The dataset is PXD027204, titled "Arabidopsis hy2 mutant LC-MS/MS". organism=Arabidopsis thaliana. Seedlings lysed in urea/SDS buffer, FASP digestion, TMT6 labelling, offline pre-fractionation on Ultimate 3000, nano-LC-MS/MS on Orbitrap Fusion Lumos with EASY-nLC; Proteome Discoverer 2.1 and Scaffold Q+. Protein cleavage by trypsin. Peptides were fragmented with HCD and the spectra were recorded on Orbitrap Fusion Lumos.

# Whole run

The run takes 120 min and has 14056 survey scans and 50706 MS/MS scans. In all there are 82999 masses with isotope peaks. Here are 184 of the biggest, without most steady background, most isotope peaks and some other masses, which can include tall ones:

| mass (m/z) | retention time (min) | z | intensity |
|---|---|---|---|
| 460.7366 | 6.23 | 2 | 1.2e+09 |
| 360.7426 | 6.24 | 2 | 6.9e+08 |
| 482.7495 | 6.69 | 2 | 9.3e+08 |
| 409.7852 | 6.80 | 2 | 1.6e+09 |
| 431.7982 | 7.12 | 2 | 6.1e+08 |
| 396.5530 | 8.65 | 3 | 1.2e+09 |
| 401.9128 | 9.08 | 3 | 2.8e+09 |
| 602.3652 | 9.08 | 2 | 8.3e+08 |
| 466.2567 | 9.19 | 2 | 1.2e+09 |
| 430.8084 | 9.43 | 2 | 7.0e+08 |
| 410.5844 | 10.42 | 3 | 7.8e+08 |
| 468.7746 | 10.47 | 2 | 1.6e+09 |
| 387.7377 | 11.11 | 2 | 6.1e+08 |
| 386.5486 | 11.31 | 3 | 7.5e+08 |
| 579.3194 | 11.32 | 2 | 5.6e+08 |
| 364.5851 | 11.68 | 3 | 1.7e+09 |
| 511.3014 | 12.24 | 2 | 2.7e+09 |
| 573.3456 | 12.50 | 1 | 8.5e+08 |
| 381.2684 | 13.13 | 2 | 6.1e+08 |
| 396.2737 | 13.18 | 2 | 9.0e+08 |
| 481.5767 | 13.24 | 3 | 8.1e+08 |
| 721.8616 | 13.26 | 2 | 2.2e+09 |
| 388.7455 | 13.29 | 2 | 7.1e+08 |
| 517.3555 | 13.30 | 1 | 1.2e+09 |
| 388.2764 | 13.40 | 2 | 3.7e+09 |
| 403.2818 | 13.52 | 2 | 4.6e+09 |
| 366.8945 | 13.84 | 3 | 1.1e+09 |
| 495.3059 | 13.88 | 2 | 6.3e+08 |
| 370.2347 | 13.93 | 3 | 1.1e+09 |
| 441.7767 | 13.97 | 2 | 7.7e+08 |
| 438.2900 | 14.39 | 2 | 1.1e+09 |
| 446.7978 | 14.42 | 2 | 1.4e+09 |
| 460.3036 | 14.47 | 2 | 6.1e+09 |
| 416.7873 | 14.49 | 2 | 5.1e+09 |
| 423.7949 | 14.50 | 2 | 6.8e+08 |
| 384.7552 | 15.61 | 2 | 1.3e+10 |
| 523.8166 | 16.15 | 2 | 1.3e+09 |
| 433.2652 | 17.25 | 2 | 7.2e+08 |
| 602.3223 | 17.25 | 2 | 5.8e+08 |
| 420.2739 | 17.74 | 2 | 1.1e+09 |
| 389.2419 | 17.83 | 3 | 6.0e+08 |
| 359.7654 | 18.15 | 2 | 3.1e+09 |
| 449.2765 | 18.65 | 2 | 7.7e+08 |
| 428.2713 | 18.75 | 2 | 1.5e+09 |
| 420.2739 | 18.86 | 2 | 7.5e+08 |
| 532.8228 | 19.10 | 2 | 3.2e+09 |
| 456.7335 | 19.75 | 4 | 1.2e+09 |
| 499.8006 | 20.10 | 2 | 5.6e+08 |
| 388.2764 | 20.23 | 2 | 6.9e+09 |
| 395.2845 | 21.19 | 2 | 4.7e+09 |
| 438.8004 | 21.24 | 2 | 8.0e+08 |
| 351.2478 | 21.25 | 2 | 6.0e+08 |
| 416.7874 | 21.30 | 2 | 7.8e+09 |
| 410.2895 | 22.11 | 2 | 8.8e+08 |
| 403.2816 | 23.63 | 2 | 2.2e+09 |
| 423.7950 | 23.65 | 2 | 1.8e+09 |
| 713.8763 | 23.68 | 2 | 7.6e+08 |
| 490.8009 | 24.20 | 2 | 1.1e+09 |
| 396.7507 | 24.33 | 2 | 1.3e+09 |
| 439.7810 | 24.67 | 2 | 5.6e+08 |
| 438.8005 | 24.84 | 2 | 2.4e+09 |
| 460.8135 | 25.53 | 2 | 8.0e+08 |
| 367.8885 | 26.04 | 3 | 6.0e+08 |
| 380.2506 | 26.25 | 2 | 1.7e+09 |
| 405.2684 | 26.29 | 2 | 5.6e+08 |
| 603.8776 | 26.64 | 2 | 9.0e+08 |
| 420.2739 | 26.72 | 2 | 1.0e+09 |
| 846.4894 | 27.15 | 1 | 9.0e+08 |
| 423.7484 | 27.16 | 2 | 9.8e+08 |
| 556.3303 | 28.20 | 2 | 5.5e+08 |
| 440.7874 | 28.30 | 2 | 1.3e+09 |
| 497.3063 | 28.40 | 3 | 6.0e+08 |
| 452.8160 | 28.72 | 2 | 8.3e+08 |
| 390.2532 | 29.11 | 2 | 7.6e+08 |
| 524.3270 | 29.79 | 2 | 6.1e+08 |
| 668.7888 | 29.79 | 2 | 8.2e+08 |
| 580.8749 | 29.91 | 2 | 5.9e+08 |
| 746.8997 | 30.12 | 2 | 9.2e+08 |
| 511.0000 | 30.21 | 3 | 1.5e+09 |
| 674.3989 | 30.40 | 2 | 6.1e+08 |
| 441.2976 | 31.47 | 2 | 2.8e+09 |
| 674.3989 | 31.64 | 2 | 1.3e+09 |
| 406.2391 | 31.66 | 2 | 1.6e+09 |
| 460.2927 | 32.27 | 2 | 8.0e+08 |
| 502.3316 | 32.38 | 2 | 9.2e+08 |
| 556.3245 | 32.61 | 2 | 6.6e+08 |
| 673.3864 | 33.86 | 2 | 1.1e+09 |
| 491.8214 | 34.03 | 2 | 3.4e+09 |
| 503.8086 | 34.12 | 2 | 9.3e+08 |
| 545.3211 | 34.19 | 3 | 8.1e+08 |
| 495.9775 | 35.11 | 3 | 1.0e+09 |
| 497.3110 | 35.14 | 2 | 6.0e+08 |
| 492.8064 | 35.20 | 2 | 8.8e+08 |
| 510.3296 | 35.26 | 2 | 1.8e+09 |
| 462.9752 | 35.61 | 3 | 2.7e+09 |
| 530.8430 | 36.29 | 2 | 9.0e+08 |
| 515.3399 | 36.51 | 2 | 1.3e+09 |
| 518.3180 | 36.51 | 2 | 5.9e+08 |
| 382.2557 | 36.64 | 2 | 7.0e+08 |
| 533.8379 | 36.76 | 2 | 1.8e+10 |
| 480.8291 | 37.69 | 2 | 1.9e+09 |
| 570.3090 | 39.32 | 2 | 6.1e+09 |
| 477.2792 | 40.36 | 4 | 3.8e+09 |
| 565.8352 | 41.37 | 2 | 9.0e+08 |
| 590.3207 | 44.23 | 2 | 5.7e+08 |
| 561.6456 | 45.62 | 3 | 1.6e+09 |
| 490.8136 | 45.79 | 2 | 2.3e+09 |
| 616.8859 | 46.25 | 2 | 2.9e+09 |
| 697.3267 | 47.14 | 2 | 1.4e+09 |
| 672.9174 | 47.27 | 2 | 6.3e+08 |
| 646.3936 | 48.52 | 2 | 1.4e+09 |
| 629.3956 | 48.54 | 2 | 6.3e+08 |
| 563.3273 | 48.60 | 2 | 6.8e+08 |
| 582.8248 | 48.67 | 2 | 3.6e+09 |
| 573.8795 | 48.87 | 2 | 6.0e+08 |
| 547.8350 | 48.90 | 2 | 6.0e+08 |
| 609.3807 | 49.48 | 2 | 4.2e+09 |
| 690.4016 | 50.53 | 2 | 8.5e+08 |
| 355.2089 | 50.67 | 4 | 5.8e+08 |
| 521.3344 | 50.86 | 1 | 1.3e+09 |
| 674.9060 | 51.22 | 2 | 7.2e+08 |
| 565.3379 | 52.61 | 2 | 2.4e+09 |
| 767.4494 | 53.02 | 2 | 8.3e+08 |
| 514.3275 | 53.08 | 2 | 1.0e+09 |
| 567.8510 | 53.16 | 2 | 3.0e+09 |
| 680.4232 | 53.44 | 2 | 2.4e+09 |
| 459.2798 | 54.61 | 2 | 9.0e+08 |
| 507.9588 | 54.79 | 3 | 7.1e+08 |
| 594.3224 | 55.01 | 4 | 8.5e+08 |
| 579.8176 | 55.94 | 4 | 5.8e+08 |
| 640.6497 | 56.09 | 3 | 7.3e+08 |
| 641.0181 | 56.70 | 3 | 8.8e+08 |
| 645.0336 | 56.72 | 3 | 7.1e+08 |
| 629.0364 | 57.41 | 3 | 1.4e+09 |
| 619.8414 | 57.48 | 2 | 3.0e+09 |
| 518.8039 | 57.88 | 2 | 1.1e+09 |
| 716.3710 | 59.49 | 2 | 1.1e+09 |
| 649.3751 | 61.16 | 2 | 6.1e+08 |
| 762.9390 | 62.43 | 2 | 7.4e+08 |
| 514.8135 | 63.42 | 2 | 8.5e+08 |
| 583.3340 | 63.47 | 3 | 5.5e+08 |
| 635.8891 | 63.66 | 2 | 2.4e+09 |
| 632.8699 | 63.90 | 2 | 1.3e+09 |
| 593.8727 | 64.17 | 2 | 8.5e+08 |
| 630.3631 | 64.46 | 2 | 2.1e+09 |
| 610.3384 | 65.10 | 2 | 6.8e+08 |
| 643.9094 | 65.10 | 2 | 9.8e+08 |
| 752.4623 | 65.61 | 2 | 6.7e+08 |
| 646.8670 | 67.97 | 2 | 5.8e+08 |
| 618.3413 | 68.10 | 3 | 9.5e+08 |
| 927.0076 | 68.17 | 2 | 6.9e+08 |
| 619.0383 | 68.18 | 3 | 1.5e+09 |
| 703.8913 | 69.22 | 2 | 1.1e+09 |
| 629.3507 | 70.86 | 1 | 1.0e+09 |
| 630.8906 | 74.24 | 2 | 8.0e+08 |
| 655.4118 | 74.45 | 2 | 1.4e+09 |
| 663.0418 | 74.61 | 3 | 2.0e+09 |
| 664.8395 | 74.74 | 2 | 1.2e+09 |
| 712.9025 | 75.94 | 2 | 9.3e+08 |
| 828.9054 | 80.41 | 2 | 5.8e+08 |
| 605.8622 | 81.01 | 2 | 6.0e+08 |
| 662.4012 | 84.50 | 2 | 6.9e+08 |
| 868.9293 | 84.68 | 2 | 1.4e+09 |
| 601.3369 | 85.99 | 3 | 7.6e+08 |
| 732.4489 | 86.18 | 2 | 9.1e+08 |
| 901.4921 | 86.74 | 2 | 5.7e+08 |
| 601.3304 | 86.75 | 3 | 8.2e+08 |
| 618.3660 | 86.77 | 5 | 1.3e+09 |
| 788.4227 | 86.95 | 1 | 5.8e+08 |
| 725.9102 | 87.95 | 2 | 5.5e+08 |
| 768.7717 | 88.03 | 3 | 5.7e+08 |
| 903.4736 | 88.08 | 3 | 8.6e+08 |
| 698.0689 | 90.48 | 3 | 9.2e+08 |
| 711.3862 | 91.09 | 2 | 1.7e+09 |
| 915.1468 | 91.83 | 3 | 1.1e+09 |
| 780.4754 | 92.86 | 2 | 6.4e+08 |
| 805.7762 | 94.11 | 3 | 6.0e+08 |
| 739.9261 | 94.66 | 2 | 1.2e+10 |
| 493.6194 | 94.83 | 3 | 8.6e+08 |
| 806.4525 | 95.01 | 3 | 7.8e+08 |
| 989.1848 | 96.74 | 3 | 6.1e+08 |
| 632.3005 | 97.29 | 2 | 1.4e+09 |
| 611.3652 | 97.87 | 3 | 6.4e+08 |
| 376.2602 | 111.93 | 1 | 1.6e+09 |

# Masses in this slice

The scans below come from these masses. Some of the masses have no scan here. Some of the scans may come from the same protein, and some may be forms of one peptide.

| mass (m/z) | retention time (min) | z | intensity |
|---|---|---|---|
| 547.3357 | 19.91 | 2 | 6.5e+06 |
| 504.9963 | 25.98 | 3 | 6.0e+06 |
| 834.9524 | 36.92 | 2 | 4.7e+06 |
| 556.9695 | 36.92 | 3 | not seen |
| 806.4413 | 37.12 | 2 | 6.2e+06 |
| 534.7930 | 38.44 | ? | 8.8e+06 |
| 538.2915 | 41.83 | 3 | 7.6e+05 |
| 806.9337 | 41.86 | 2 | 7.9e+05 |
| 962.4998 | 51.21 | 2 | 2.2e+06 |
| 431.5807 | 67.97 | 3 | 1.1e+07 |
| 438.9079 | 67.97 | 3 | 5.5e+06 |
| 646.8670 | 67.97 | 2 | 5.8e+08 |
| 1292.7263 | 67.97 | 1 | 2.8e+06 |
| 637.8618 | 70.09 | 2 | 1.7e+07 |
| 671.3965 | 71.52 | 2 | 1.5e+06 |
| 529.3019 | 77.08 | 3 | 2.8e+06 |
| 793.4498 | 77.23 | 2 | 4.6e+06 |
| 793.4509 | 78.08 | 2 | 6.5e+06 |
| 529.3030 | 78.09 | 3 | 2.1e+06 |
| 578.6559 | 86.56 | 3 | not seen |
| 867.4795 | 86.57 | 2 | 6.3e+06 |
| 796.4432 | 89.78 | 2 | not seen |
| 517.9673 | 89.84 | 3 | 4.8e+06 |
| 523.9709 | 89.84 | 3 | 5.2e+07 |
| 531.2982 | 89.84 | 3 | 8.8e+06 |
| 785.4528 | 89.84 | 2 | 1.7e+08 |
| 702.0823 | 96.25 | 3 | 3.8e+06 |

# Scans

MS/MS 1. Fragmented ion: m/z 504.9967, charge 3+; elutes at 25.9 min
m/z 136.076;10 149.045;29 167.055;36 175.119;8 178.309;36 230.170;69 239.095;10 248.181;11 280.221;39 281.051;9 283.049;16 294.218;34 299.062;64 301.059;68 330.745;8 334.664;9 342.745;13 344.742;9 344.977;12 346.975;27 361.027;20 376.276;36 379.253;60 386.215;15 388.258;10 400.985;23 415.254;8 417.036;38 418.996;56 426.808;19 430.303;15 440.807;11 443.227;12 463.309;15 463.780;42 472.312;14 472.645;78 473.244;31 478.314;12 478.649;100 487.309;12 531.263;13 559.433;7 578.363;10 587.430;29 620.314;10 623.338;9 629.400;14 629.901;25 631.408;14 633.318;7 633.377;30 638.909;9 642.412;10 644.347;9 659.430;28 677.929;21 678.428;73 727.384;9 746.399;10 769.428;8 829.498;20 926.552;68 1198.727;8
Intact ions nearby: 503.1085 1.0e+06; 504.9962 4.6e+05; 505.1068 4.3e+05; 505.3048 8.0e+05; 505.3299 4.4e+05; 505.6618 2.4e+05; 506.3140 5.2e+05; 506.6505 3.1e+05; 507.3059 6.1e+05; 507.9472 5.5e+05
Fragment assignments:
- 230.170: intact tag
- 294.218: b1++
- 342.745: b2++
- 376.276: y1
- 415.254: y5++
- 440.807: b4++
- 463.780: y6++
- 487.309: y2-H2O
- 559.433: a1
- 587.430: b1
- 633.377: y3
- 829.498: y5
- 926.552: y6
Sequence: [+229.1629]-K[+229.1629]PPVQEK[+229.1629] (fairly confident)
From: Asparagine--tRNA ligase, cytoplasmic 2 (SYNC2, Q9SW95)

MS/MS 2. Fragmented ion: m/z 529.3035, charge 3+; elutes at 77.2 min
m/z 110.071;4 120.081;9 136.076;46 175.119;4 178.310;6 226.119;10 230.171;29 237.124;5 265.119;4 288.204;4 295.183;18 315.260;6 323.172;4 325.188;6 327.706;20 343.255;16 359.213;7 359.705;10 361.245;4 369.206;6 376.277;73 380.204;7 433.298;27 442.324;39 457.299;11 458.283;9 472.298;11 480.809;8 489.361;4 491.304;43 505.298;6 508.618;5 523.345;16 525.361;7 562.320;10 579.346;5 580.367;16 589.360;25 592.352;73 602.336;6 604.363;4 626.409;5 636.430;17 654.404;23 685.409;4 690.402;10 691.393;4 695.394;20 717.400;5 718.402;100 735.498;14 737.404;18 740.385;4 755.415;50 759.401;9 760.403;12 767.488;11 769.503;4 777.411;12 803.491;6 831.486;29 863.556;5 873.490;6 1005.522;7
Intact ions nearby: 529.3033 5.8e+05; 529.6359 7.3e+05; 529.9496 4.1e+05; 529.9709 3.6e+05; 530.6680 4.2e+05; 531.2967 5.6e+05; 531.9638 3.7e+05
Fragment assignments:
- 136.076: imm Y
- 230.171: intact tag
- 237.124: internal YT-CO
- 265.119: internal YT
- 315.260: a1
- 343.255: b1
- 369.206: y4-H2O++
- 376.277: y1
- 442.324: b2
- 491.304: y2
- 525.361: b3-CH4SO
- 589.360: b3
- 592.352: y3
- 654.404: b4-CH4SO
- 690.402: a4
- 718.402: b4
- 737.404: y4-H2O
- 755.415: y4
- 767.488: b5-CH4SO
- 803.491: a5
- 831.486: b5
Sequence: [+229.1629]-IVM[+15.9949]ELYTDK[+229.1629] (confident)
From: Peptidyl-prolyl cis-trans isomerase CYP19-2 (CYP19-2, Q9SKQ0) (or a close relative)
Probably co-isolated: [+229.1629]-AFGGQSLDFGK[+229.1629], 3+, precursor 528.97. Ions: y2 433.298, b3 505.298, b4 562.320, y3 580.367, y4 695.394, b6 777.411, b8 1005.522

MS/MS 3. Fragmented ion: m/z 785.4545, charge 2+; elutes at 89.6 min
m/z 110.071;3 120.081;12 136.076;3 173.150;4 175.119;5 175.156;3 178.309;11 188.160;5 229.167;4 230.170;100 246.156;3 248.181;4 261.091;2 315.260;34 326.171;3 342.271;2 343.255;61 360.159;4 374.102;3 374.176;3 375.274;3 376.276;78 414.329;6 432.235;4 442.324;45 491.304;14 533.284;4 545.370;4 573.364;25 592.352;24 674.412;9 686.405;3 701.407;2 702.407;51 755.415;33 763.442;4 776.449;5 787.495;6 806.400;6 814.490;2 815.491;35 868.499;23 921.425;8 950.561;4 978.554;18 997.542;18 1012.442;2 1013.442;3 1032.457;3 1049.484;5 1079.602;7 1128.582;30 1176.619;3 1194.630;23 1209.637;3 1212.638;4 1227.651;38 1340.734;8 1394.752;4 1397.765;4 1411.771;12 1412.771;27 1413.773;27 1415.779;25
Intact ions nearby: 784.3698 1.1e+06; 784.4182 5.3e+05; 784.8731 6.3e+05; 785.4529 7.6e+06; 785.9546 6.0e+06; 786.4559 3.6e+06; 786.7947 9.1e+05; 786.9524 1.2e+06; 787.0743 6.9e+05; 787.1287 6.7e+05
Against scan 2, this peptide measures about 15.99 Da lighter. The peaks in common include scan 2's b1, b2, y1, y2, y3 and y4. Moved by the same mass: that scan's b3 to 573.364, b4 to 702.407, b5 to 815.491.
Fragment assignments:
- 136.076: imm Y
- 230.170: intact tag
- 261.091: internal ME
- 315.260: a1
- 343.255: b1
- 360.159: internal VME
- 374.176: internal MEL
- 376.276: y1
- 414.329: a2
- 442.324: b2
- 491.304: y2
- 545.370: a3
- 573.364: b3
- 592.352: y3
- 674.412: a4
- 702.407: b4
- 755.415: y4
- 776.449: prec-H2O++
- 787.495: a5
- 815.491: b5
- 868.499: y5
- 950.561: a6
- 978.554: b6
- 997.542: y6
- 1079.602: b7
- 1128.582: y7
- 1176.619: b8-H2O
- 1194.630: b8
- 1209.637: y8-H2O
- 1227.651: y8
Sequence: [+229.1629]-IVMELYTDK[+229.1629] (confident)
From: Peptidyl-prolyl cis-trans isomerase CYP19-2 (CYP19-2, Q9SKQ0) (or a close relative)

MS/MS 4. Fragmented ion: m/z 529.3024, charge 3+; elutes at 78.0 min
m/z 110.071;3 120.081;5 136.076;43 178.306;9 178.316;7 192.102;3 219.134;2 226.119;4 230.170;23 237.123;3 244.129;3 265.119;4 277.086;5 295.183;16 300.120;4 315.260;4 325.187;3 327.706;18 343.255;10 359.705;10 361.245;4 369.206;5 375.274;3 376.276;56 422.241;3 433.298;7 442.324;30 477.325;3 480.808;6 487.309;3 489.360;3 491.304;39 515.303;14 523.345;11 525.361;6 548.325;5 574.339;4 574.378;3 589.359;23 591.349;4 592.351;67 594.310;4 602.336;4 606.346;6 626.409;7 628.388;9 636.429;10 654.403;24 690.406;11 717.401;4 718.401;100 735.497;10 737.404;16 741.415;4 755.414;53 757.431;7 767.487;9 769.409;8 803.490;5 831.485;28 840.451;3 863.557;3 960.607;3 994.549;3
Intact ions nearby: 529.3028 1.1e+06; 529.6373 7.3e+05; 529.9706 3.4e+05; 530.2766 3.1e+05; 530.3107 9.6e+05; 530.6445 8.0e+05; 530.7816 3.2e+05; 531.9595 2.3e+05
Same precursor as scan 2. Shared peaks include scan 2's b2, b3, b4, b5, y1, y2, y3 and y4.
Fragment assignments:
- 136.076: imm Y
- 230.170: intact tag
- 237.123: internal YT-CO
- 265.119: internal YT
- 277.086: internal M[+15.9949]E
- 315.260: a1
- 343.255: b1
- 369.206: y4-H2O++
- 376.276: y1
- 442.324: b2
- 491.304: y2
- 525.361: b3-CH4SO
- 574.339: y3-H2O
- 589.359: b3
- 592.351: y3
- 654.403: b4-CH4SO
- 690.406: a4
- 718.401: b4
- 737.404: y4-H2O
- 755.414: y4
- 767.487: b5-CH4SO
- 803.490: a5
- 831.485: b5
- 994.549: b6
Sequence: [+229.1629]-IVM[+15.9949]ELYTDK[+229.1629] (confident)
From: Peptidyl-prolyl cis-trans isomerase CYP19-2 (CYP19-2, Q9SKQ0) (or a close relative)

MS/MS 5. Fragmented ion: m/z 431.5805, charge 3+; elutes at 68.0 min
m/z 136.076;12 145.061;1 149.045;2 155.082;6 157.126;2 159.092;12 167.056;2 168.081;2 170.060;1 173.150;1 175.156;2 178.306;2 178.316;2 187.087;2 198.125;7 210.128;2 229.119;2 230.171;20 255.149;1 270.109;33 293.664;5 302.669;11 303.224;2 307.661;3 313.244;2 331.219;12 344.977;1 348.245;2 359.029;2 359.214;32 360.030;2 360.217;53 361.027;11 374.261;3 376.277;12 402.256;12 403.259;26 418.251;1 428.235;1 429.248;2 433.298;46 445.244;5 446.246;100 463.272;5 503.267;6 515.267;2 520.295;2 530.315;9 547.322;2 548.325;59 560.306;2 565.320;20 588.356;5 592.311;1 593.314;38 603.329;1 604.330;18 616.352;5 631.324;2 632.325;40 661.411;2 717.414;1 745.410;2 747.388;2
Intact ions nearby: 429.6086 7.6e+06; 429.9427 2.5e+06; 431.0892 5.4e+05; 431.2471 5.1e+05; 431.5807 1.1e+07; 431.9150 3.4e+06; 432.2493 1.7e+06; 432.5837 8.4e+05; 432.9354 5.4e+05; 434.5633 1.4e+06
Fragment assignments:
- 159.092: imm W
- 229.119: internal LD
- 230.171: intact tag
- 303.224: a1
- 331.219: b1
- 376.277: y1
- 418.251: a2
- 428.235: b2-H2O
- 433.298: y2
- 446.246: b2
- 530.315: y3-H2O
- 548.325: y3
- 604.330: a3
- 632.325: b3
- 661.411: y4
- 717.414: a4
- 745.410: b4
Sequence: [+229.1629]-TDWLDGK[+229.1629] (confident)
From: Peptidyl-prolyl cis-trans isomerase CYP19-2 (CYP19-2, Q9SKQ0) (or a close relative)

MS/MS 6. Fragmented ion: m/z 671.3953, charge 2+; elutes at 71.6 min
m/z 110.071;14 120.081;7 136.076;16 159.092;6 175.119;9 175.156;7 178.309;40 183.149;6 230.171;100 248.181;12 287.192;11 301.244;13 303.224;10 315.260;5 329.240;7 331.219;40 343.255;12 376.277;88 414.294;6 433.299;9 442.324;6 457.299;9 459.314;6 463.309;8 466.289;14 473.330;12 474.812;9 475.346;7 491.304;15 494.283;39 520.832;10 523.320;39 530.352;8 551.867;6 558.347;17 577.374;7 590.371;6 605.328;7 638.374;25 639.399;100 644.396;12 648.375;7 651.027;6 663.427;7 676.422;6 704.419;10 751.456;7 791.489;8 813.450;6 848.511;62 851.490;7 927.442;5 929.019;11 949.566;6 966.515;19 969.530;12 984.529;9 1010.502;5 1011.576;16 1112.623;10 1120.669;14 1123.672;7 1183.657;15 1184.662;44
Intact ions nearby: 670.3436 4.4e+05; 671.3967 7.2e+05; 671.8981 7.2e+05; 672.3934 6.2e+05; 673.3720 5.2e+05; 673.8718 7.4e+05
Fragment assignments:
- 120.081: imm F
- 136.076: imm Y
- 230.171: intact tag
- 303.224: a1
- 331.219: b1
- 376.277: y1
- 466.289: a2
- 491.304: y2
- 494.283: b2
- 638.374: y3
- 676.422: a4
- 704.419: b4
- 751.456: y4
- 848.511: y5
- 851.490: b5
- 966.515: b6
- 1011.576: y6
Sequence: [+229.1629]-TYPIFDK[+229.1629] (confident)
From: Asparagine--tRNA ligase, cytoplasmic 2 (SYNC2, Q9SW95)

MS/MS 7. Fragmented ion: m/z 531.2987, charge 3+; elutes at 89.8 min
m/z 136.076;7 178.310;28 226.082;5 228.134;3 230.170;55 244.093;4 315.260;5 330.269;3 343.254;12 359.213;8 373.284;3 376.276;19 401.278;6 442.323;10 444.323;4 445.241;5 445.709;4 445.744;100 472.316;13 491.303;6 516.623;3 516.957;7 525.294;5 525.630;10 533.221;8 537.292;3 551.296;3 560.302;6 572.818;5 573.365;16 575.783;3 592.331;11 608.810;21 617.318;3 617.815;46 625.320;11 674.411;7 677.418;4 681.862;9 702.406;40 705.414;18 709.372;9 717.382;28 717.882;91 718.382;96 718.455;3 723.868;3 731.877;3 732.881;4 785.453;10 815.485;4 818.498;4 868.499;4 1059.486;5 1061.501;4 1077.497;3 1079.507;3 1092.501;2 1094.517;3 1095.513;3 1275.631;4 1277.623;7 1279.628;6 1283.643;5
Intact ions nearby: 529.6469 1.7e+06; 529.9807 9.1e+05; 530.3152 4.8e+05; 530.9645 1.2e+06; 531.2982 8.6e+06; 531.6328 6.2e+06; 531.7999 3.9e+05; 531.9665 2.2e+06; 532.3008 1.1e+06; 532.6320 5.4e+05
Compared with scan 3, this peptide measures about 21.98 Da heavier. The peaks in common include that scan's b1, b2, b3, b4, b5 and y1.
Fragment assignments:
- 136.076: imm Y
- 230.170: intact tag
- 315.260: a1
- 343.254: b1
- 376.276: y1
- 442.323: b2
- 445.744: y5++
- 525.294: prec-H2O+++
- 525.630: prec-H2O+++ isotope
- 573.365: b3
- 575.783: y7++
- 625.320: y8++
- 674.411: a4
- 702.406: b4
- 815.485: b5
Sequence: [+229.1629]-IVMELYTDK[+229.1629] and a sodium ion in place of a proton (+21.982 Da), position not fixed by the fragments (fairly confident)
From: Peptidyl-prolyl cis-trans isomerase CYP19-2 (CYP19-2, Q9SKQ0) (or a close relative)

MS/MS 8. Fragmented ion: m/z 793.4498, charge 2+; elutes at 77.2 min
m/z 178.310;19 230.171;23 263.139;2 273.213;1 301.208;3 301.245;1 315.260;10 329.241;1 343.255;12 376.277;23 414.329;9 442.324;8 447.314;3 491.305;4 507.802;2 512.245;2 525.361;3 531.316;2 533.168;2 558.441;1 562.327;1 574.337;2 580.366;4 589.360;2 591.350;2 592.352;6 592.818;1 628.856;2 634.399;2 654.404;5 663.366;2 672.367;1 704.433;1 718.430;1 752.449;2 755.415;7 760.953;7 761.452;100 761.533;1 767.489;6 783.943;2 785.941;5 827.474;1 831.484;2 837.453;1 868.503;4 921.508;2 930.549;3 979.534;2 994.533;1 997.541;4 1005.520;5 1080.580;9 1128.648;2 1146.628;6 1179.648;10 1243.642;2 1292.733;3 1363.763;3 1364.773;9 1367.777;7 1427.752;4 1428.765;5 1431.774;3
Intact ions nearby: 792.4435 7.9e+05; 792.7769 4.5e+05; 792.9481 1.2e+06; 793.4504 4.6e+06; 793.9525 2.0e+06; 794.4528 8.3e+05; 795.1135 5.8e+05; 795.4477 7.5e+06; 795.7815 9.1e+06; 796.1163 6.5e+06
The same neutral mass as scan 4, in a different charge state. Recurring here: that scan's b1, b2, b3, b5, y1, y2, y3 and y4.
Fragment assignments:
- 230.171: intact tag
- 315.260: a1
- 343.255: b1
- 376.277: y1
- 414.329: a2
- 442.324: b2
- 491.305: y2
- 525.361: b3-CH4SO
- 574.337: y3-H2O
- 589.360: b3
- 592.352: y3
- 654.404: b4-CH4SO
- 755.415: y4
- 761.452: prec-CH4SO++
- 767.489: b5-CH4SO
- 831.484: b5
- 868.503: y5
- 930.549: b6-CH4SO
- 979.534: y6-H2O
- 997.541: y6
- 1080.580: y7-CH4SO
- 1146.628: b8-CH4SO
- 1179.648: y8-CH4SO
- 1243.642: y8
Sequence: [+229.1629]-IVM[+15.9949]ELYTDK[+229.1629] (confident)
From: Peptidyl-prolyl cis-trans isomerase CYP19-2 (CYP19-2, Q9SKQ0) (or a close relative)

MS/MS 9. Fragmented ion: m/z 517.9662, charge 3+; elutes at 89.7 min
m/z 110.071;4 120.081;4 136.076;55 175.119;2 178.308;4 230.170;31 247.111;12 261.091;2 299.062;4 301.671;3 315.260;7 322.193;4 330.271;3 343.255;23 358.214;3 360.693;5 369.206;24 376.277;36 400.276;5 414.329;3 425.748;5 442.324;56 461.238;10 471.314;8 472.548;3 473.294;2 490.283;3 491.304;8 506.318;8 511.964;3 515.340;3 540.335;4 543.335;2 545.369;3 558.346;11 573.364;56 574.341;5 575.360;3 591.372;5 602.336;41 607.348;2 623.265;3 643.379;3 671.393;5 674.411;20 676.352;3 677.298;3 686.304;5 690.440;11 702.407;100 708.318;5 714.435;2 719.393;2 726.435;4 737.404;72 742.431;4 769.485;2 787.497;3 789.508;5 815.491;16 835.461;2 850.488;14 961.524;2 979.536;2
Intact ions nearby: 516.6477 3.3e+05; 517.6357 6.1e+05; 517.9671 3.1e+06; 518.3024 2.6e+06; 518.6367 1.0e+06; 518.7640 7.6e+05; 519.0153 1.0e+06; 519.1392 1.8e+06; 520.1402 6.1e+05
Against scan 3, the neutral mass is about 18.02 Da lighter. The peaks in common include that scan's b1, b2, b3, b4, b5, y1 and y2. Shifted by that mass: scan 3's y3 to 574.341, y4 to 737.404, y5 to 850.488, y6 to 979.536.
Fragment assignments:
- 136.076: imm Y
- 230.170: intact tag
- 261.091: internal ME
- 315.260: a1
- 343.255: b1
- 360.693: y4-NH3++
- 369.206: y4++
- 376.277: y1
- 414.329: a2
- 425.748: y5++
- 442.324: b2
- 473.294: y2-H2O
- 491.304: y2
- 511.964: prec-H2O+++
- 545.369: a3
- 573.364: b3
- 574.341: y3
- 674.411: a4
- 702.407: b4
- 719.393: y4-H2O
- 737.404: y4
- 787.497: a5
- 815.491: b5
- 850.488: y5
- 961.524: y6-H2O
- 979.536: y6
Sequence: [+229.1629]-IVMELYT[-18.0106]DK[+229.1629] (fairly confident); or [+229.1629]-IVMELYTD[-18.0106]K[+229.1629] (doubtful)
From: Peptidyl-prolyl cis-trans isomerase CYP19-2 (CYP19-2, Q9SKQ0) (or a close relative)

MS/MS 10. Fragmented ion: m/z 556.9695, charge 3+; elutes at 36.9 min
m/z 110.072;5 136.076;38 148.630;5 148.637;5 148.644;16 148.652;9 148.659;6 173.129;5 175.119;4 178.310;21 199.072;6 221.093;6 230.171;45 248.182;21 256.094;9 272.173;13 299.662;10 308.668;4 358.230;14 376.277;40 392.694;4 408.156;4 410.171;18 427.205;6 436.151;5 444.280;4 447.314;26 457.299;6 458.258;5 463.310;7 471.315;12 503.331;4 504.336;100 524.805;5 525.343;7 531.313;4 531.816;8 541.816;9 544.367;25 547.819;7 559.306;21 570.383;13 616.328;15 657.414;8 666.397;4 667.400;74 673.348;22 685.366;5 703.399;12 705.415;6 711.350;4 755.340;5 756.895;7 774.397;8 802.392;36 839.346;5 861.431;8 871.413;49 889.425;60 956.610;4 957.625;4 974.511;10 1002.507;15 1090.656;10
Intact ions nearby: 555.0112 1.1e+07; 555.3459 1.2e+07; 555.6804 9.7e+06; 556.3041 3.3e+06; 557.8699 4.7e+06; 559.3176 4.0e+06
Fragment assignments:
- 136.076: imm Y
- 221.093: internal YG
- 230.171: intact tag
- 376.277: y1
- 447.314: y2
- 458.258: b3
- 504.336: y3
- 531.313: a4
- 559.306: b4
- 616.328: b5
- 667.400: y4
- 673.348: b6
- 774.397: a7
- 802.392: b7
- 861.431: a8
- 871.413: b8-H2O
- 889.425: b8
- 974.511: a9
- 1002.507: b9
Sequence: [+229.1629]-GNGTGGESIYGAK[+229.1629] (confident)
From: Peptidyl-prolyl cis-trans isomerase CYP19-2 (CYP19-2, Q9SKQ0)

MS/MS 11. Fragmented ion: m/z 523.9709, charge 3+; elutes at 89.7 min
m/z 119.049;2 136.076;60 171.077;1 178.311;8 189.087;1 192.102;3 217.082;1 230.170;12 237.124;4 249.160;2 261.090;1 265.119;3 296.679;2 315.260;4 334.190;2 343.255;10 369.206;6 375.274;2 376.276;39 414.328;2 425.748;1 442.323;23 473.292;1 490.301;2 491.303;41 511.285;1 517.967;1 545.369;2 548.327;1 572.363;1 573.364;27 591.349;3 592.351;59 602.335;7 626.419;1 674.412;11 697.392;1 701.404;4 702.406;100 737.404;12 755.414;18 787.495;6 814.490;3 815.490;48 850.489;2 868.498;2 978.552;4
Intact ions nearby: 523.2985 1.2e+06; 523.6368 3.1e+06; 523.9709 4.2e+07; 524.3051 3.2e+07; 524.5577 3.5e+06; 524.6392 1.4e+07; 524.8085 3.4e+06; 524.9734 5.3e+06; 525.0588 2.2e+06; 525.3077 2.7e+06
The same neutral mass as scan 3, in a different charge state and at about the same time. Recurring here: scan 3's b4, b5, b6, y1, y2, y3, y4 and y5.
Fragment assignments:
- 136.076: imm Y
- 189.087: internal TD-CO
- 217.082: internal TD
- 230.170: intact tag
- 237.124: internal YT-CO
- 261.090: internal ME
- 265.119: internal YT
- 296.679: y3++
- 315.260: a1
- 343.255: b1
- 369.206: y4-H2O++
- 376.276: y1
- 414.328: a2
- 425.748: y5-H2O++
- 442.323: b2
- 473.292: y2-H2O
- 491.303: y2
- 517.967: prec-H2O+++
- 545.369: a3
- 573.364: b3
- 592.351: y3
- 674.412: a4
- 702.406: b4
- 737.404: y4-H2O
- 755.414: y4
- 787.495: a5
- 815.490: b5
- 850.489: y5-H2O
- 868.498: y5
- 978.552: b6
Sequence: [+229.1629]-IVMELYTDK[+229.1629] (confident)
From: Peptidyl-prolyl cis-trans isomerase CYP19-2 (CYP19-2, Q9SKQ0) (or a close relative)

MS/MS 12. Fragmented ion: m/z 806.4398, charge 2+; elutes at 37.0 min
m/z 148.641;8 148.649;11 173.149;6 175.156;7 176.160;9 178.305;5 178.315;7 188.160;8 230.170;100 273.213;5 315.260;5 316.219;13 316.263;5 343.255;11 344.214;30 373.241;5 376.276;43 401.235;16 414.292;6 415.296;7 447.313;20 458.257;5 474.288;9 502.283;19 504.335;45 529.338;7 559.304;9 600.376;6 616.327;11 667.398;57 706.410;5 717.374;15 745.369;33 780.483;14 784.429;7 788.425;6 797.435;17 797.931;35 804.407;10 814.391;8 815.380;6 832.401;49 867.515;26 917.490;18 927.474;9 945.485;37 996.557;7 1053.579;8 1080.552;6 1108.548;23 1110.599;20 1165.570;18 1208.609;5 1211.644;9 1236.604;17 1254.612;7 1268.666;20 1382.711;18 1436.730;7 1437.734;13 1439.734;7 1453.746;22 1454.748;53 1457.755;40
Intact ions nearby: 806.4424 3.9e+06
Against scan 10, this peptide measures about 57.02 Da lighter. Shared peaks include that scan's y1, y2, y3 and y4. Moved by the same mass: that scan's b3 to 401.235 (b2 here), b4 to 502.283 (b3 here), b5 to 559.304 (b4 here), b6 to 616.327 (b5 here), b7 to 745.369 (b6 here).
Fragment assignments:
- 230.170: intact tag
- 316.219: a1
- 344.214: b1
- 373.241: a2
- 376.276: y1
- 401.235: b2
- 447.313: y2
- 474.288: a3
- 502.283: b3
- 504.335: y3
- 559.304: b4
- 616.327: b5
- 667.398: y4
- 717.374: a6
- 745.369: b6
- 780.483: y5
- 797.435: prec-H2O++
- 797.931: prec-NH3++
- 804.407: a7
- 814.391: b7-H2O
- 815.380: b7-NH3
- 832.401: b7
- 867.515: y6
- 917.490: a8
- 927.474: b8-H2O
- 945.485: b8
- 996.557: y7
- 1053.579: y8
- 1080.552: a9
- 1108.548: b9
- 1110.599: y9
- 1165.570: b10
- 1208.609: a11
- 1211.644: y10
- 1236.604: b11
- 1268.666: y11
Sequence: [+229.1629]-NGTGGESIYGAK[+229.1629] (confident)
From: Peptidyl-prolyl cis-trans isomerase CYP19-2 (CYP19-2, Q9SKQ0) (or a close relative)

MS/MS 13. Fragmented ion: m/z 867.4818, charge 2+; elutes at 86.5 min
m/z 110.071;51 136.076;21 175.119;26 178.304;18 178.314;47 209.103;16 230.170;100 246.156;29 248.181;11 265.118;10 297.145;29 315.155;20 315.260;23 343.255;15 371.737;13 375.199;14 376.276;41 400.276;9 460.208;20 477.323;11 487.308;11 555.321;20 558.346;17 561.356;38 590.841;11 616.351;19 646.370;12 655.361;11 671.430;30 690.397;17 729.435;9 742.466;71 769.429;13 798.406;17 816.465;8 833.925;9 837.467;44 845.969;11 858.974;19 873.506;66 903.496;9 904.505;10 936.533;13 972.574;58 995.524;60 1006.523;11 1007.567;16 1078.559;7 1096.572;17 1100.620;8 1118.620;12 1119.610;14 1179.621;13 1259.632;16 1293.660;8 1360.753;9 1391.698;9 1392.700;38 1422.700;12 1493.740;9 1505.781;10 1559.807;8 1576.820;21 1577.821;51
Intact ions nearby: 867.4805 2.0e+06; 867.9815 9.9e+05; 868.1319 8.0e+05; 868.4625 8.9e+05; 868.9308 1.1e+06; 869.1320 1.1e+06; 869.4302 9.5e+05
Fragment assignments:
- 175.119: y1
- 230.170: intact tag
- 246.156: y2
- 315.260: a1
- 343.255: b1
- 375.199: y3
- 400.276: b2
- 487.308: b3
- 616.351: b4
- 729.435: b5
- 816.465: b6
- 903.496: b7
- 904.505: b7 isotope
- 1391.698: y13
Sequence: [+229.1629]-IGSEISSLTLEEAR (confident)
From: Large ribosomal subunit protein bL12cz (RPL12A, P36210) (or a close relative)

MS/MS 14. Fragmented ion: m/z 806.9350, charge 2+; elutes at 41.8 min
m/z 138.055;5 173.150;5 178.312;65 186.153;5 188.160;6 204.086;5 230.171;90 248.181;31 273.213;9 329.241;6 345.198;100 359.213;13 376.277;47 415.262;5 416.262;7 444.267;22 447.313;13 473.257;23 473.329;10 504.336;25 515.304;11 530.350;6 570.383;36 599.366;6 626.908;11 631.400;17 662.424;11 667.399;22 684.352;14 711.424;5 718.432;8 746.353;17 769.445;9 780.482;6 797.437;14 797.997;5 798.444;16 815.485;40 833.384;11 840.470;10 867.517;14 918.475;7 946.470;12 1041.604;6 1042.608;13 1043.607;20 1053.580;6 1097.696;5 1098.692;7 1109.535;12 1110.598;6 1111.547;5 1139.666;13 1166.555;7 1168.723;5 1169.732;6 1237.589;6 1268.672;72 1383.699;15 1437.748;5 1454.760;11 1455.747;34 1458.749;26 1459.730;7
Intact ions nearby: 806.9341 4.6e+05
Relative to scan 12, this peptide measures about 0.99 Da heavier. Shared peaks include scan 12's y2, y3, y4, y5, y6, y8, y9 and y11. Moved by the same mass: that scan's b1 to 345.198, b6 to 746.353, b7 to 833.384, b8 to 946.470, b9 to 1109.535.
Fragment assignments:
- 230.171: intact tag
- 345.198: b1
- 376.277: y1
- 447.313: y2
- 504.336: y3
- 667.399: y4
- 746.353: b6
- 780.482: y5
- 833.384: b7
- 867.517: y6
- 918.475: a8
- 946.470: b8
- 1053.580: y8
- 1109.535: b9
- 1110.598: y9
- 1166.555: b10
- 1237.589: b11
- 1268.672: y11
Sequence: [+229.1629]-N[+0.9840]GTGGESIYGAK[+229.1629] (confident)
From: Peptidyl-prolyl cis-trans isomerase CYP19-2 (CYP19-2, Q9SKQ0) (or a close relative)

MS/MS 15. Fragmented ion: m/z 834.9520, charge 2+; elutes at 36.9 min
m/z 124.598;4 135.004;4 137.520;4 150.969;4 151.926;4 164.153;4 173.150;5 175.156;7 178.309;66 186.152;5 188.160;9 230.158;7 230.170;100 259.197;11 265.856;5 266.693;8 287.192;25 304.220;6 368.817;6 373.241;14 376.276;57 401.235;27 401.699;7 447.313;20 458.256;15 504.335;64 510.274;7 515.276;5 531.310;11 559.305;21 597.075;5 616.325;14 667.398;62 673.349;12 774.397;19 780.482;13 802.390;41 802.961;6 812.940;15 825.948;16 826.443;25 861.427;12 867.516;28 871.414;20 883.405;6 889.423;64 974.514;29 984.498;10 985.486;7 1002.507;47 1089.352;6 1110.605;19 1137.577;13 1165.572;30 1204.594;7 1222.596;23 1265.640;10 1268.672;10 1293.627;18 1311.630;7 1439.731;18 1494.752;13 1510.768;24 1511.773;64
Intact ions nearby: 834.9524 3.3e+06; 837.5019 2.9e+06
Same neutral mass as scan 10, in a different charge state and at about the same time. Shared peaks include scan 10's b6, b7, b8, b9, y1, y2, y3 and y4.
Fragment assignments:
- 230.170: intact tag
- 259.197: a1
- 287.192: b1
- 373.241: a2
- 376.276: y1
- 401.235: b2
- 447.313: y2
- 458.256: b3
- 504.335: y3
- 531.310: a4
- 559.305: b4
- 616.325: b5
- 667.398: y4
- 673.349: b6
- 774.397: a7
- 780.482: y5
- 802.390: b7
- 825.948: prec-H2O++
- 826.443: prec-NH3++
- 861.427: a8
- 867.516: y6
- 871.414: b8-H2O
- 889.423: b8
- 974.514: a9
- 984.498: b9-H2O
- 985.486: b9-NH3
- 1002.507: b9
- 1110.605: y9
- 1137.577: a10
- 1165.572: b10
- 1222.596: b11
- 1265.640: a12
- 1268.672: y11
- 1293.627: b12
Sequence: [+229.1629]-GNGTGGESIYGAK[+229.1629] (confident)
From: Peptidyl-prolyl cis-trans isomerase CYP19-2 (CYP19-2, Q9SKQ0)

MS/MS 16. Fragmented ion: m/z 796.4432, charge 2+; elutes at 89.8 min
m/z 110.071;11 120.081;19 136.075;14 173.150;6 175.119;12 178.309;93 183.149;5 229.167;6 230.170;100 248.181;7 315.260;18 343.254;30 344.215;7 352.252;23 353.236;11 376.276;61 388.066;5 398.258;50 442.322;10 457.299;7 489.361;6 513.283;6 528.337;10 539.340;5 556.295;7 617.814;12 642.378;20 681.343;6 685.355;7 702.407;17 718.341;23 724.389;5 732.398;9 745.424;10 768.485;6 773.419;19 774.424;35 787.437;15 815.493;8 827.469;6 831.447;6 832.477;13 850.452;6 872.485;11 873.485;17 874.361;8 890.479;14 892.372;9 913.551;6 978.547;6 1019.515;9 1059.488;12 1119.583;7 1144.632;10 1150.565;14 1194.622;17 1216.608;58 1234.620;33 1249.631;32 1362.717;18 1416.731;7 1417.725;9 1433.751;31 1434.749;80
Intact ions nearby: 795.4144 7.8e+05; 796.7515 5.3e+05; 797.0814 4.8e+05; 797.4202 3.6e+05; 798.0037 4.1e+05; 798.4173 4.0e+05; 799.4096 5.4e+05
Same neutral mass as scan 7, in a different charge state and at about the same time. The peaks in common include that scan's b1, b2, b4, b5 and y1.
Fragment assignments:
- 136.075: imm Y
- 230.170: intact tag
- 315.260: a1
- 343.254: b1
- 376.276: y1
- 442.322: b2
- 513.283: y2
- 702.407: b4
- 787.437: prec-H2O++
- 815.493: b5
- 890.479: y5
- 978.547: b6
- 1019.515: y6
- 1150.565: y7
- 1216.608: b8
- 1249.631: y8
Sequence: [+229.1629]-IVMELYTDK[+229.1629] with a sodium ion in place of a proton (+21.982 Da); the site is not settled (fairly confident)
From: Peptidyl-prolyl cis-trans isomerase CYP19-2 (CYP19-2, Q9SKQ0) (or a close relative)

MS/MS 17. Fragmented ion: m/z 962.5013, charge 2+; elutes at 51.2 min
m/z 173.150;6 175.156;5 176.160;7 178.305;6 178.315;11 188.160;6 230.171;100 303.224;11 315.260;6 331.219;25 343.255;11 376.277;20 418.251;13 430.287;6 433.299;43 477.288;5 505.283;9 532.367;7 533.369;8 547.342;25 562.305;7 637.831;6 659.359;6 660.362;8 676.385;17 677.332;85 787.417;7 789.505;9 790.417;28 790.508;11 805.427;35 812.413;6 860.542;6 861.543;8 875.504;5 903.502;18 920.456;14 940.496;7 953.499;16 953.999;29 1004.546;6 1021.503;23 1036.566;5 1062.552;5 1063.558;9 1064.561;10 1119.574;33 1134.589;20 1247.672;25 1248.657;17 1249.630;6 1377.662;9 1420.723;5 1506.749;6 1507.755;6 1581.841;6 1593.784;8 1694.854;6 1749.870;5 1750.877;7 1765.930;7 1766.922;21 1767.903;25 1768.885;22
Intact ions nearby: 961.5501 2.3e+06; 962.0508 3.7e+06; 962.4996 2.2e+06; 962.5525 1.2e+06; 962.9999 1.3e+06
Fragment assignments:
- 230.171: intact tag
- 303.224: a1
- 331.219: b1
- 376.277: y1
- 418.251: b2
- 433.299: y2
- 477.288: a3
- 505.283: b3
- 547.342: y3
- 562.305: b4
- 659.359: y4-NH3
- 676.385: y4
- 677.332: b5
- 787.417: y5-H2O
- 790.417: b6
- 805.427: y5
- 875.504: a7
- 903.502: b7
- 920.456: y6
- 953.499: prec-H2O++
- 953.999: prec-H2O++ isotope
- 1004.546: b8
- 1021.503: y7
- 1119.574: b9
- 1134.589: y8
- 1247.672: y9
- 1377.662: b11
- 1506.749: y12
- 1507.755: y12 isotope
- 1593.784: y13
Sequence: [+229.1629]-TSSGDILTDEENGK[+229.1629] (confident)
From: Protease Do-like 5, chloroplastic (DEGP5, Q9SEL7)

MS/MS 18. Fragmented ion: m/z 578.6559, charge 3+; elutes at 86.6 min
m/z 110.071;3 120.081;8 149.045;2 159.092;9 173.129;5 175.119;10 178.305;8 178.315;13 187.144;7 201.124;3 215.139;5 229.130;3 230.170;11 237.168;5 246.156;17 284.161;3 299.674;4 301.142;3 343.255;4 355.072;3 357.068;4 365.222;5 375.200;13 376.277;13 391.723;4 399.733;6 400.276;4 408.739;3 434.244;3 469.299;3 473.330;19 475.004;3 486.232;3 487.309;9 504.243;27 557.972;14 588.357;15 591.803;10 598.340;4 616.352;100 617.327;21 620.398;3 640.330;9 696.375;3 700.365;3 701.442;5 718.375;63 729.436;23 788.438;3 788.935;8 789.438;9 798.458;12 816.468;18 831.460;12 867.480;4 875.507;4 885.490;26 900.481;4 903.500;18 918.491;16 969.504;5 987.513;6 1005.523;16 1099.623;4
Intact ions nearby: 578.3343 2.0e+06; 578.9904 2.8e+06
The same neutral mass as scan 13, in a different charge state and at about the same time. Recurring here: scan 13's b3, b4, b5, b6, b7, y1, y2 and y3.
Fragment assignments:
- 173.129: internal IS-CO
- 175.119: y1
- 187.144: internal LT-CO
- 201.124: internal IS
- 215.139: internal LT
- 229.130: y2-NH3
- 230.170: intact tag
- 246.156: y2
- 343.255: b1
- 375.200: y3
- 400.276: b2
- 469.299: b3-H2O
- 486.232: y4-H2O
- 487.309: b3
- 504.243: y4
- 588.357: a4
- 598.340: b4-H2O
- 616.352: b4
- 617.327: y5
- 700.365: y6-H2O
- 701.442: a5
- 718.375: y6
- 729.436: b5
- 798.458: b6-H2O
- 816.468: b6
- 831.460: y7
- 867.480: prec++
- 875.507: a7
- 885.490: b7-H2O
- 900.481: y8-H2O
- 903.500: b7
- 918.491: y8
- 987.513: y9-H2O
- 1005.523: y9
- 1099.623: b9-H2O
Sequence: [+229.1629]-IGSEISSLTLEEAR (confident)
From: Large ribosomal subunit protein bL12cz (RPL12A, P36210) (or a close relative)

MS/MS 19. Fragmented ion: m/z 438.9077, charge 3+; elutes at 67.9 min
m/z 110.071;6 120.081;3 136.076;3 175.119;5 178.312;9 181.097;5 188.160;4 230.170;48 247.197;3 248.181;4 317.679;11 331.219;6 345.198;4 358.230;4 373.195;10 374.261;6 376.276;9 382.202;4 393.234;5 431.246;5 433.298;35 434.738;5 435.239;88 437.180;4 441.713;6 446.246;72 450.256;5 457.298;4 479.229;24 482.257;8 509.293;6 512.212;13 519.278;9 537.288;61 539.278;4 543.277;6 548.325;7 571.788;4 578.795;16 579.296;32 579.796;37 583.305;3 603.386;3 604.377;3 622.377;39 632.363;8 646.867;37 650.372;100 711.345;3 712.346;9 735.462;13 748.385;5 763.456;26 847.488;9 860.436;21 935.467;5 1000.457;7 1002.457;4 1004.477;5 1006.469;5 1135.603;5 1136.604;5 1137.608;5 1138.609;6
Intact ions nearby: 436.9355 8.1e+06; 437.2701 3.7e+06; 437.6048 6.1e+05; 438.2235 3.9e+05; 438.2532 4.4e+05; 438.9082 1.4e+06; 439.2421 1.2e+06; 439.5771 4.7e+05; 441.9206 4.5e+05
Against scan 5, the neutral mass is about 21.98 Da heavier. Recurring here: scan 5's b1, b2, y1 and y2.
Fragment assignments:
- 230.170: intact tag
- 331.219: b1
- 376.276: y1
- 433.298: y2
- 435.239: y5++
- 437.180: internal WLD[+21.9819]
- 446.246: b2
Sequence: [+229.1629]-TDWLDGK[+229.1629] + a sodium ion in place of a proton (+21.982 Da) (site open) (fairly confident)
From: Peptidyl-prolyl cis-trans isomerase CYP19-2 (CYP19-2, Q9SKQ0) (or a close relative)

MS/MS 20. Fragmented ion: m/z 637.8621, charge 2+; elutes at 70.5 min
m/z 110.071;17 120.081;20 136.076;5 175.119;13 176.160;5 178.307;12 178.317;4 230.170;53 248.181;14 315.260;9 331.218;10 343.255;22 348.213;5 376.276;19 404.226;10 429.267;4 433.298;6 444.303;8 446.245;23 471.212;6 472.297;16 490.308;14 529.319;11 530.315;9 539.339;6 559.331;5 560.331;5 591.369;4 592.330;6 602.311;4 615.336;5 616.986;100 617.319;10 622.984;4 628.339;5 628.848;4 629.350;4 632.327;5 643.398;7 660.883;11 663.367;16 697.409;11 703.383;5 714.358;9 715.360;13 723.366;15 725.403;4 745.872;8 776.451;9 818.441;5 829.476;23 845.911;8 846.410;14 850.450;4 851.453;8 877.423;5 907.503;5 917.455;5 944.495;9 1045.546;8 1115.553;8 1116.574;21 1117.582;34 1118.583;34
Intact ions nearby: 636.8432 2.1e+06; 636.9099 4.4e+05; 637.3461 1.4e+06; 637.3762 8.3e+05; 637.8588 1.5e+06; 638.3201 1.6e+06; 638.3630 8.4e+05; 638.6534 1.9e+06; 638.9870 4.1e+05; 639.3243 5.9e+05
Compared with scan 5, this peptide measures about 18.01 Da lighter. The peaks in common include scan 5's b1, b2, b3, y1 and y2. Shifted by that mass: scan 5's y3 to 530.315, y4 to 643.398.
Fragment assignments:
- 230.170: intact tag
- 331.218: b1
- 376.276: y1
- 433.298: y2
- 446.245: b2
- 530.315: y3
- 629.350: prec-NH3++
- 632.327: b3
- 643.398: y4
- 829.476: y5
Sequence: [+229.1629]-TDWLD[-18.0106]GK[+229.1629] (fairly confident)
From: Peptidyl-prolyl cis-trans isomerase CYP19-2 (CYP19-2, Q9SKQ0) (or a close relative)

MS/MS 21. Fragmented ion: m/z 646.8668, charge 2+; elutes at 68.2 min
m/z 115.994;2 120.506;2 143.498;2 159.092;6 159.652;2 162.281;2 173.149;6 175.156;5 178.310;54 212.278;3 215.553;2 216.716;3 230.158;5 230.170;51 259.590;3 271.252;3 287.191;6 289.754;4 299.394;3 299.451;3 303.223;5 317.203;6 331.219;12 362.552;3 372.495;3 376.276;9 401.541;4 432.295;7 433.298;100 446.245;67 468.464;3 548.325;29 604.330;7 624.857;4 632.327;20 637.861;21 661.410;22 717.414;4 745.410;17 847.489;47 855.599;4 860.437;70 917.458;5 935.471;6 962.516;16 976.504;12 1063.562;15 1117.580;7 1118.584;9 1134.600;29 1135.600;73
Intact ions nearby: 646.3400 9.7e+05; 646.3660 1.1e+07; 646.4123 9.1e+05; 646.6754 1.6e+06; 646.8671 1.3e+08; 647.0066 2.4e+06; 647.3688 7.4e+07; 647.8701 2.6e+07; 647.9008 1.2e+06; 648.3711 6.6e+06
Same neutral mass as scan 5, at another charge and at about the same time. The peaks in common include that scan's b1, b2, b3, b4, y1, y2, y3 and y4.
Fragment assignments:
- 159.092: imm W
- 230.170: intact tag
- 303.223: a1
- 331.219: b1
- 376.276: y1
- 433.298: y2
- 446.245: b2
- 548.325: y3
- 604.330: a3
- 632.327: b3
- 637.861: prec-H2O++
- 661.410: y4
- 717.414: a4
- 745.410: b4
- 847.489: y5
- 860.437: b5
- 917.458: b6
- 962.516: y6
Sequence: [+229.1629]-TDWLDGK[+229.1629] (confident)
From: Peptidyl-prolyl cis-trans isomerase CYP19-2 (CYP19-2, Q9SKQ0) (or a close relative)

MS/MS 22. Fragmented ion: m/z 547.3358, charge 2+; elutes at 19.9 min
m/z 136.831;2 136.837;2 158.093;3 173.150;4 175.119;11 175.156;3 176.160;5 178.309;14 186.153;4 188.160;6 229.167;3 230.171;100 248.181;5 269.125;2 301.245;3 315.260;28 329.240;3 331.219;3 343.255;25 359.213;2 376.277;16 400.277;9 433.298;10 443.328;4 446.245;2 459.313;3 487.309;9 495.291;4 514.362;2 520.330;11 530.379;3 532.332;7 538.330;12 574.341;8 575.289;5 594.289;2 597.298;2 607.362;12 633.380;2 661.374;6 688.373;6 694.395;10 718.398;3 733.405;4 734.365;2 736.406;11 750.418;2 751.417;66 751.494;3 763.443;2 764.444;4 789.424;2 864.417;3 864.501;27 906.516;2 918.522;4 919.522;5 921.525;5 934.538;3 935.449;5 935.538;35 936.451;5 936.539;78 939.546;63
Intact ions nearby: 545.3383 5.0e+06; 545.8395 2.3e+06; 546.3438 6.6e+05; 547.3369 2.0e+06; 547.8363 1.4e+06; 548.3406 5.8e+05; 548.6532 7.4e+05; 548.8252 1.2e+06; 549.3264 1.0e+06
Fragment assignments:
- 230.171: intact tag
- 315.260: a1
- 343.255: b1
- 376.277: y1
- 400.277: b2
- 433.298: y2
- 459.313: a3
- 487.309: b3
- 520.330: y3
- 538.330: prec-H2O++
- 574.341: b4
- 607.362: y4
- 633.380: a5
- 661.374: b5
- 694.395: y5
- 718.398: b6
- 733.405: y6-H2O
- 751.417: y6
Sequence: [+229.1629]-IGSSSGK[+229.1629] (confident)
From: Peptidyl-prolyl cis-trans isomerase CYP19-2 (CYP19-2, Q9SKQ0)

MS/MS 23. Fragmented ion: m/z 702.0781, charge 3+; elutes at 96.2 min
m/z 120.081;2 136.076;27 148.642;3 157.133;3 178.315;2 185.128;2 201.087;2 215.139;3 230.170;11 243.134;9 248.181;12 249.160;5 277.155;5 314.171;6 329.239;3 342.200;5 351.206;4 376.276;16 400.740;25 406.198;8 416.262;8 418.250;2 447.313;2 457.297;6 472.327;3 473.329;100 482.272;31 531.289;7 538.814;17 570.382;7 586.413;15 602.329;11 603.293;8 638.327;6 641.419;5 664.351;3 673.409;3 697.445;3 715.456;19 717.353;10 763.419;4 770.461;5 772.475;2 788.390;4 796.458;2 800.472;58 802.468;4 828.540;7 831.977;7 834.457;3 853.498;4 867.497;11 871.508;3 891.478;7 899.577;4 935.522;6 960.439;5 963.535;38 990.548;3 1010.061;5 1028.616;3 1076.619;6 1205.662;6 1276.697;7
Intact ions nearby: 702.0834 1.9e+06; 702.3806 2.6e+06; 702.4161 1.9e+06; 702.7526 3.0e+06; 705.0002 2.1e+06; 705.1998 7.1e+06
Fragment assignments:
- 136.076: imm Y
- 157.133: internal AI-CO
- 185.128: internal AI
- 201.087: internal EA
- 215.139: internal IE-CO
- 230.170: intact tag
- 243.134: internal IE
- 249.160: internal YI-CO
- 277.155: internal YI
- 314.171: internal IEA
- 376.276: y1
- 406.198: internal YIE
- 418.250: b2
- 473.329: y2
- 586.413: y3
- 602.329: b4
- 697.445: y4-H2O
- 715.456: y4
- 772.475: a6
- 800.472: b6
- 828.540: y5
- 899.577: y6
- 963.535: b7
- 1028.616: y7
- 1076.619: b8
- 1205.662: b9
- 1276.697: b10
Sequence: [+229.1629]-TSPSVVYIEAIELPK[+229.1629] (fairly confident)
From: Protease Do-like 5, chloroplastic (DEGP5, Q9SEL7)

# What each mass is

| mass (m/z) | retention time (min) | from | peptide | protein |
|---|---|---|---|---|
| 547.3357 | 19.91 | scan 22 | [+229.1629]-IGSSSGK[+229.1629] | CYP19-2 |
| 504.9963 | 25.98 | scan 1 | [+229.1629]-K[+229.1629]PPVQEK[+229.1629] | SYNC2 |
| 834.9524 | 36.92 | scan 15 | [+229.1629]-GNGTGGESIYGAK[+229.1629] | CYP19-2 |
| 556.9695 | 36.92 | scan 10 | [+229.1629]-GNGTGGESIYGAK[+229.1629] | CYP19-2 |
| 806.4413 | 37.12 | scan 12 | [+229.1629]-NGTGGESIYGAK[+229.1629] | CYP19-2 (or a close relative) |
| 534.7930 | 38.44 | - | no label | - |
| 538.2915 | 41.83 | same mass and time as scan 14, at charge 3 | [+229.1629]-N[+0.9840]GTGGESIYGAK[+229.1629] | CYP19-2 (or a close relative) |
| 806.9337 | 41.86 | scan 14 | [+229.1629]-N[+0.9840]GTGGESIYGAK[+229.1629] | CYP19-2 (or a close relative) |
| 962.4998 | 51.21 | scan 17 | [+229.1629]-TSSGDILTDEENGK[+229.1629] | DEGP5 |
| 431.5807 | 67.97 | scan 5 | [+229.1629]-TDWLDGK[+229.1629] | CYP19-2 (or a close relative) |
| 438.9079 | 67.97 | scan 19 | [+229.1629]-TDWLDGK[+229.1629] plus a sodium ion in place of a proton (+21.982 Da), site not determined | CYP19-2 (or a close relative) |
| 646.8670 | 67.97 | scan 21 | [+229.1629]-TDWLDGK[+229.1629] | CYP19-2 (or a close relative) |
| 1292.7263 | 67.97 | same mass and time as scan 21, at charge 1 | [+229.1629]-TDWLDGK[+229.1629] | CYP19-2 (or a close relative) |
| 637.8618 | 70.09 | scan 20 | [+229.1629]-TDWLD[-18.0106]GK[+229.1629] | CYP19-2 (or a close relative) |
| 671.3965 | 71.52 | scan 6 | [+229.1629]-TYPIFDK[+229.1629] | SYNC2 |
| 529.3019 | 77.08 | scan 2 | [+229.1629]-IVM[+15.9949]ELYTDK[+229.1629] | CYP19-2 (or a close relative) |
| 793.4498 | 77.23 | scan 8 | [+229.1629]-IVM[+15.9949]ELYTDK[+229.1629] | CYP19-2 (or a close relative) |
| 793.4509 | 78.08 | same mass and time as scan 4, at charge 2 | [+229.1629]-IVM[+15.9949]ELYTDK[+229.1629] | CYP19-2 (or a close relative) |
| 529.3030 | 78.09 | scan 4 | [+229.1629]-IVM[+15.9949]ELYTDK[+229.1629] | CYP19-2 (or a close relative) |
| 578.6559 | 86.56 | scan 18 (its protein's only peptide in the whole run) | [+229.1629]-IGSEISSLTLEEAR | RPL12A (or a close relative) (rests on one peptide) |
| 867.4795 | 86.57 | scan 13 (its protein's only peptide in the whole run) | [+229.1629]-IGSEISSLTLEEAR | RPL12A (or a close relative) (rests on one peptide) |
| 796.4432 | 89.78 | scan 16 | [+229.1629]-IVMELYTDK[+229.1629] with a sodium ion in place of a proton (+21.982 Da) (unlocalised) | CYP19-2 (or a close relative) |
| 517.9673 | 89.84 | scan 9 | [+229.1629]-IVMELYT[-18.0106]DK[+229.1629] (site uncertain) | CYP19-2 (or a close relative) |
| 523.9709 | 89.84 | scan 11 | [+229.1629]-IVMELYTDK[+229.1629] | CYP19-2 (or a close relative) |
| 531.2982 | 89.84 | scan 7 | [+229.1629]-IVMELYTDK[+229.1629], carrying a sodium ion in place of a proton (+21.982 Da) at an undetermined site | CYP19-2 (or a close relative) |
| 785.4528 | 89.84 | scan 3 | [+229.1629]-IVMELYTDK[+229.1629] | CYP19-2 (or a close relative) |
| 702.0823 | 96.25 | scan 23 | [+229.1629]-TSPSVVYIEAIELPK[+229.1629] | DEGP5 |

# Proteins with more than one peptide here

- Scans 1 and 6: 2 peptides of Asparagine--tRNA ligase, cytoplasmic 2 (SYNC2, Q9SW95). These scans cover residues 118-124 and 294-300 of its 638 residues.
- Scans 2, 3, 4, 5, 7, 8, 9, 10, 11, 12, 14, 15, 16, 19, 20, 21 and 22: 5 peptides of Peptidyl-prolyl cis-trans isomerase CYP19-2 (CYP19-2, Q9SKQ0). These scans cover residues 21-29, 78-90, 127-133 and 153-159 of its 174 residues. 3 of the peptides could also come from a close relative.
- Scans 17 and 23: 2 peptides of Protease Do-like 5, chloroplastic (DEGP5, Q9SEL7). These scans cover residues 98-126 of its 323 residues.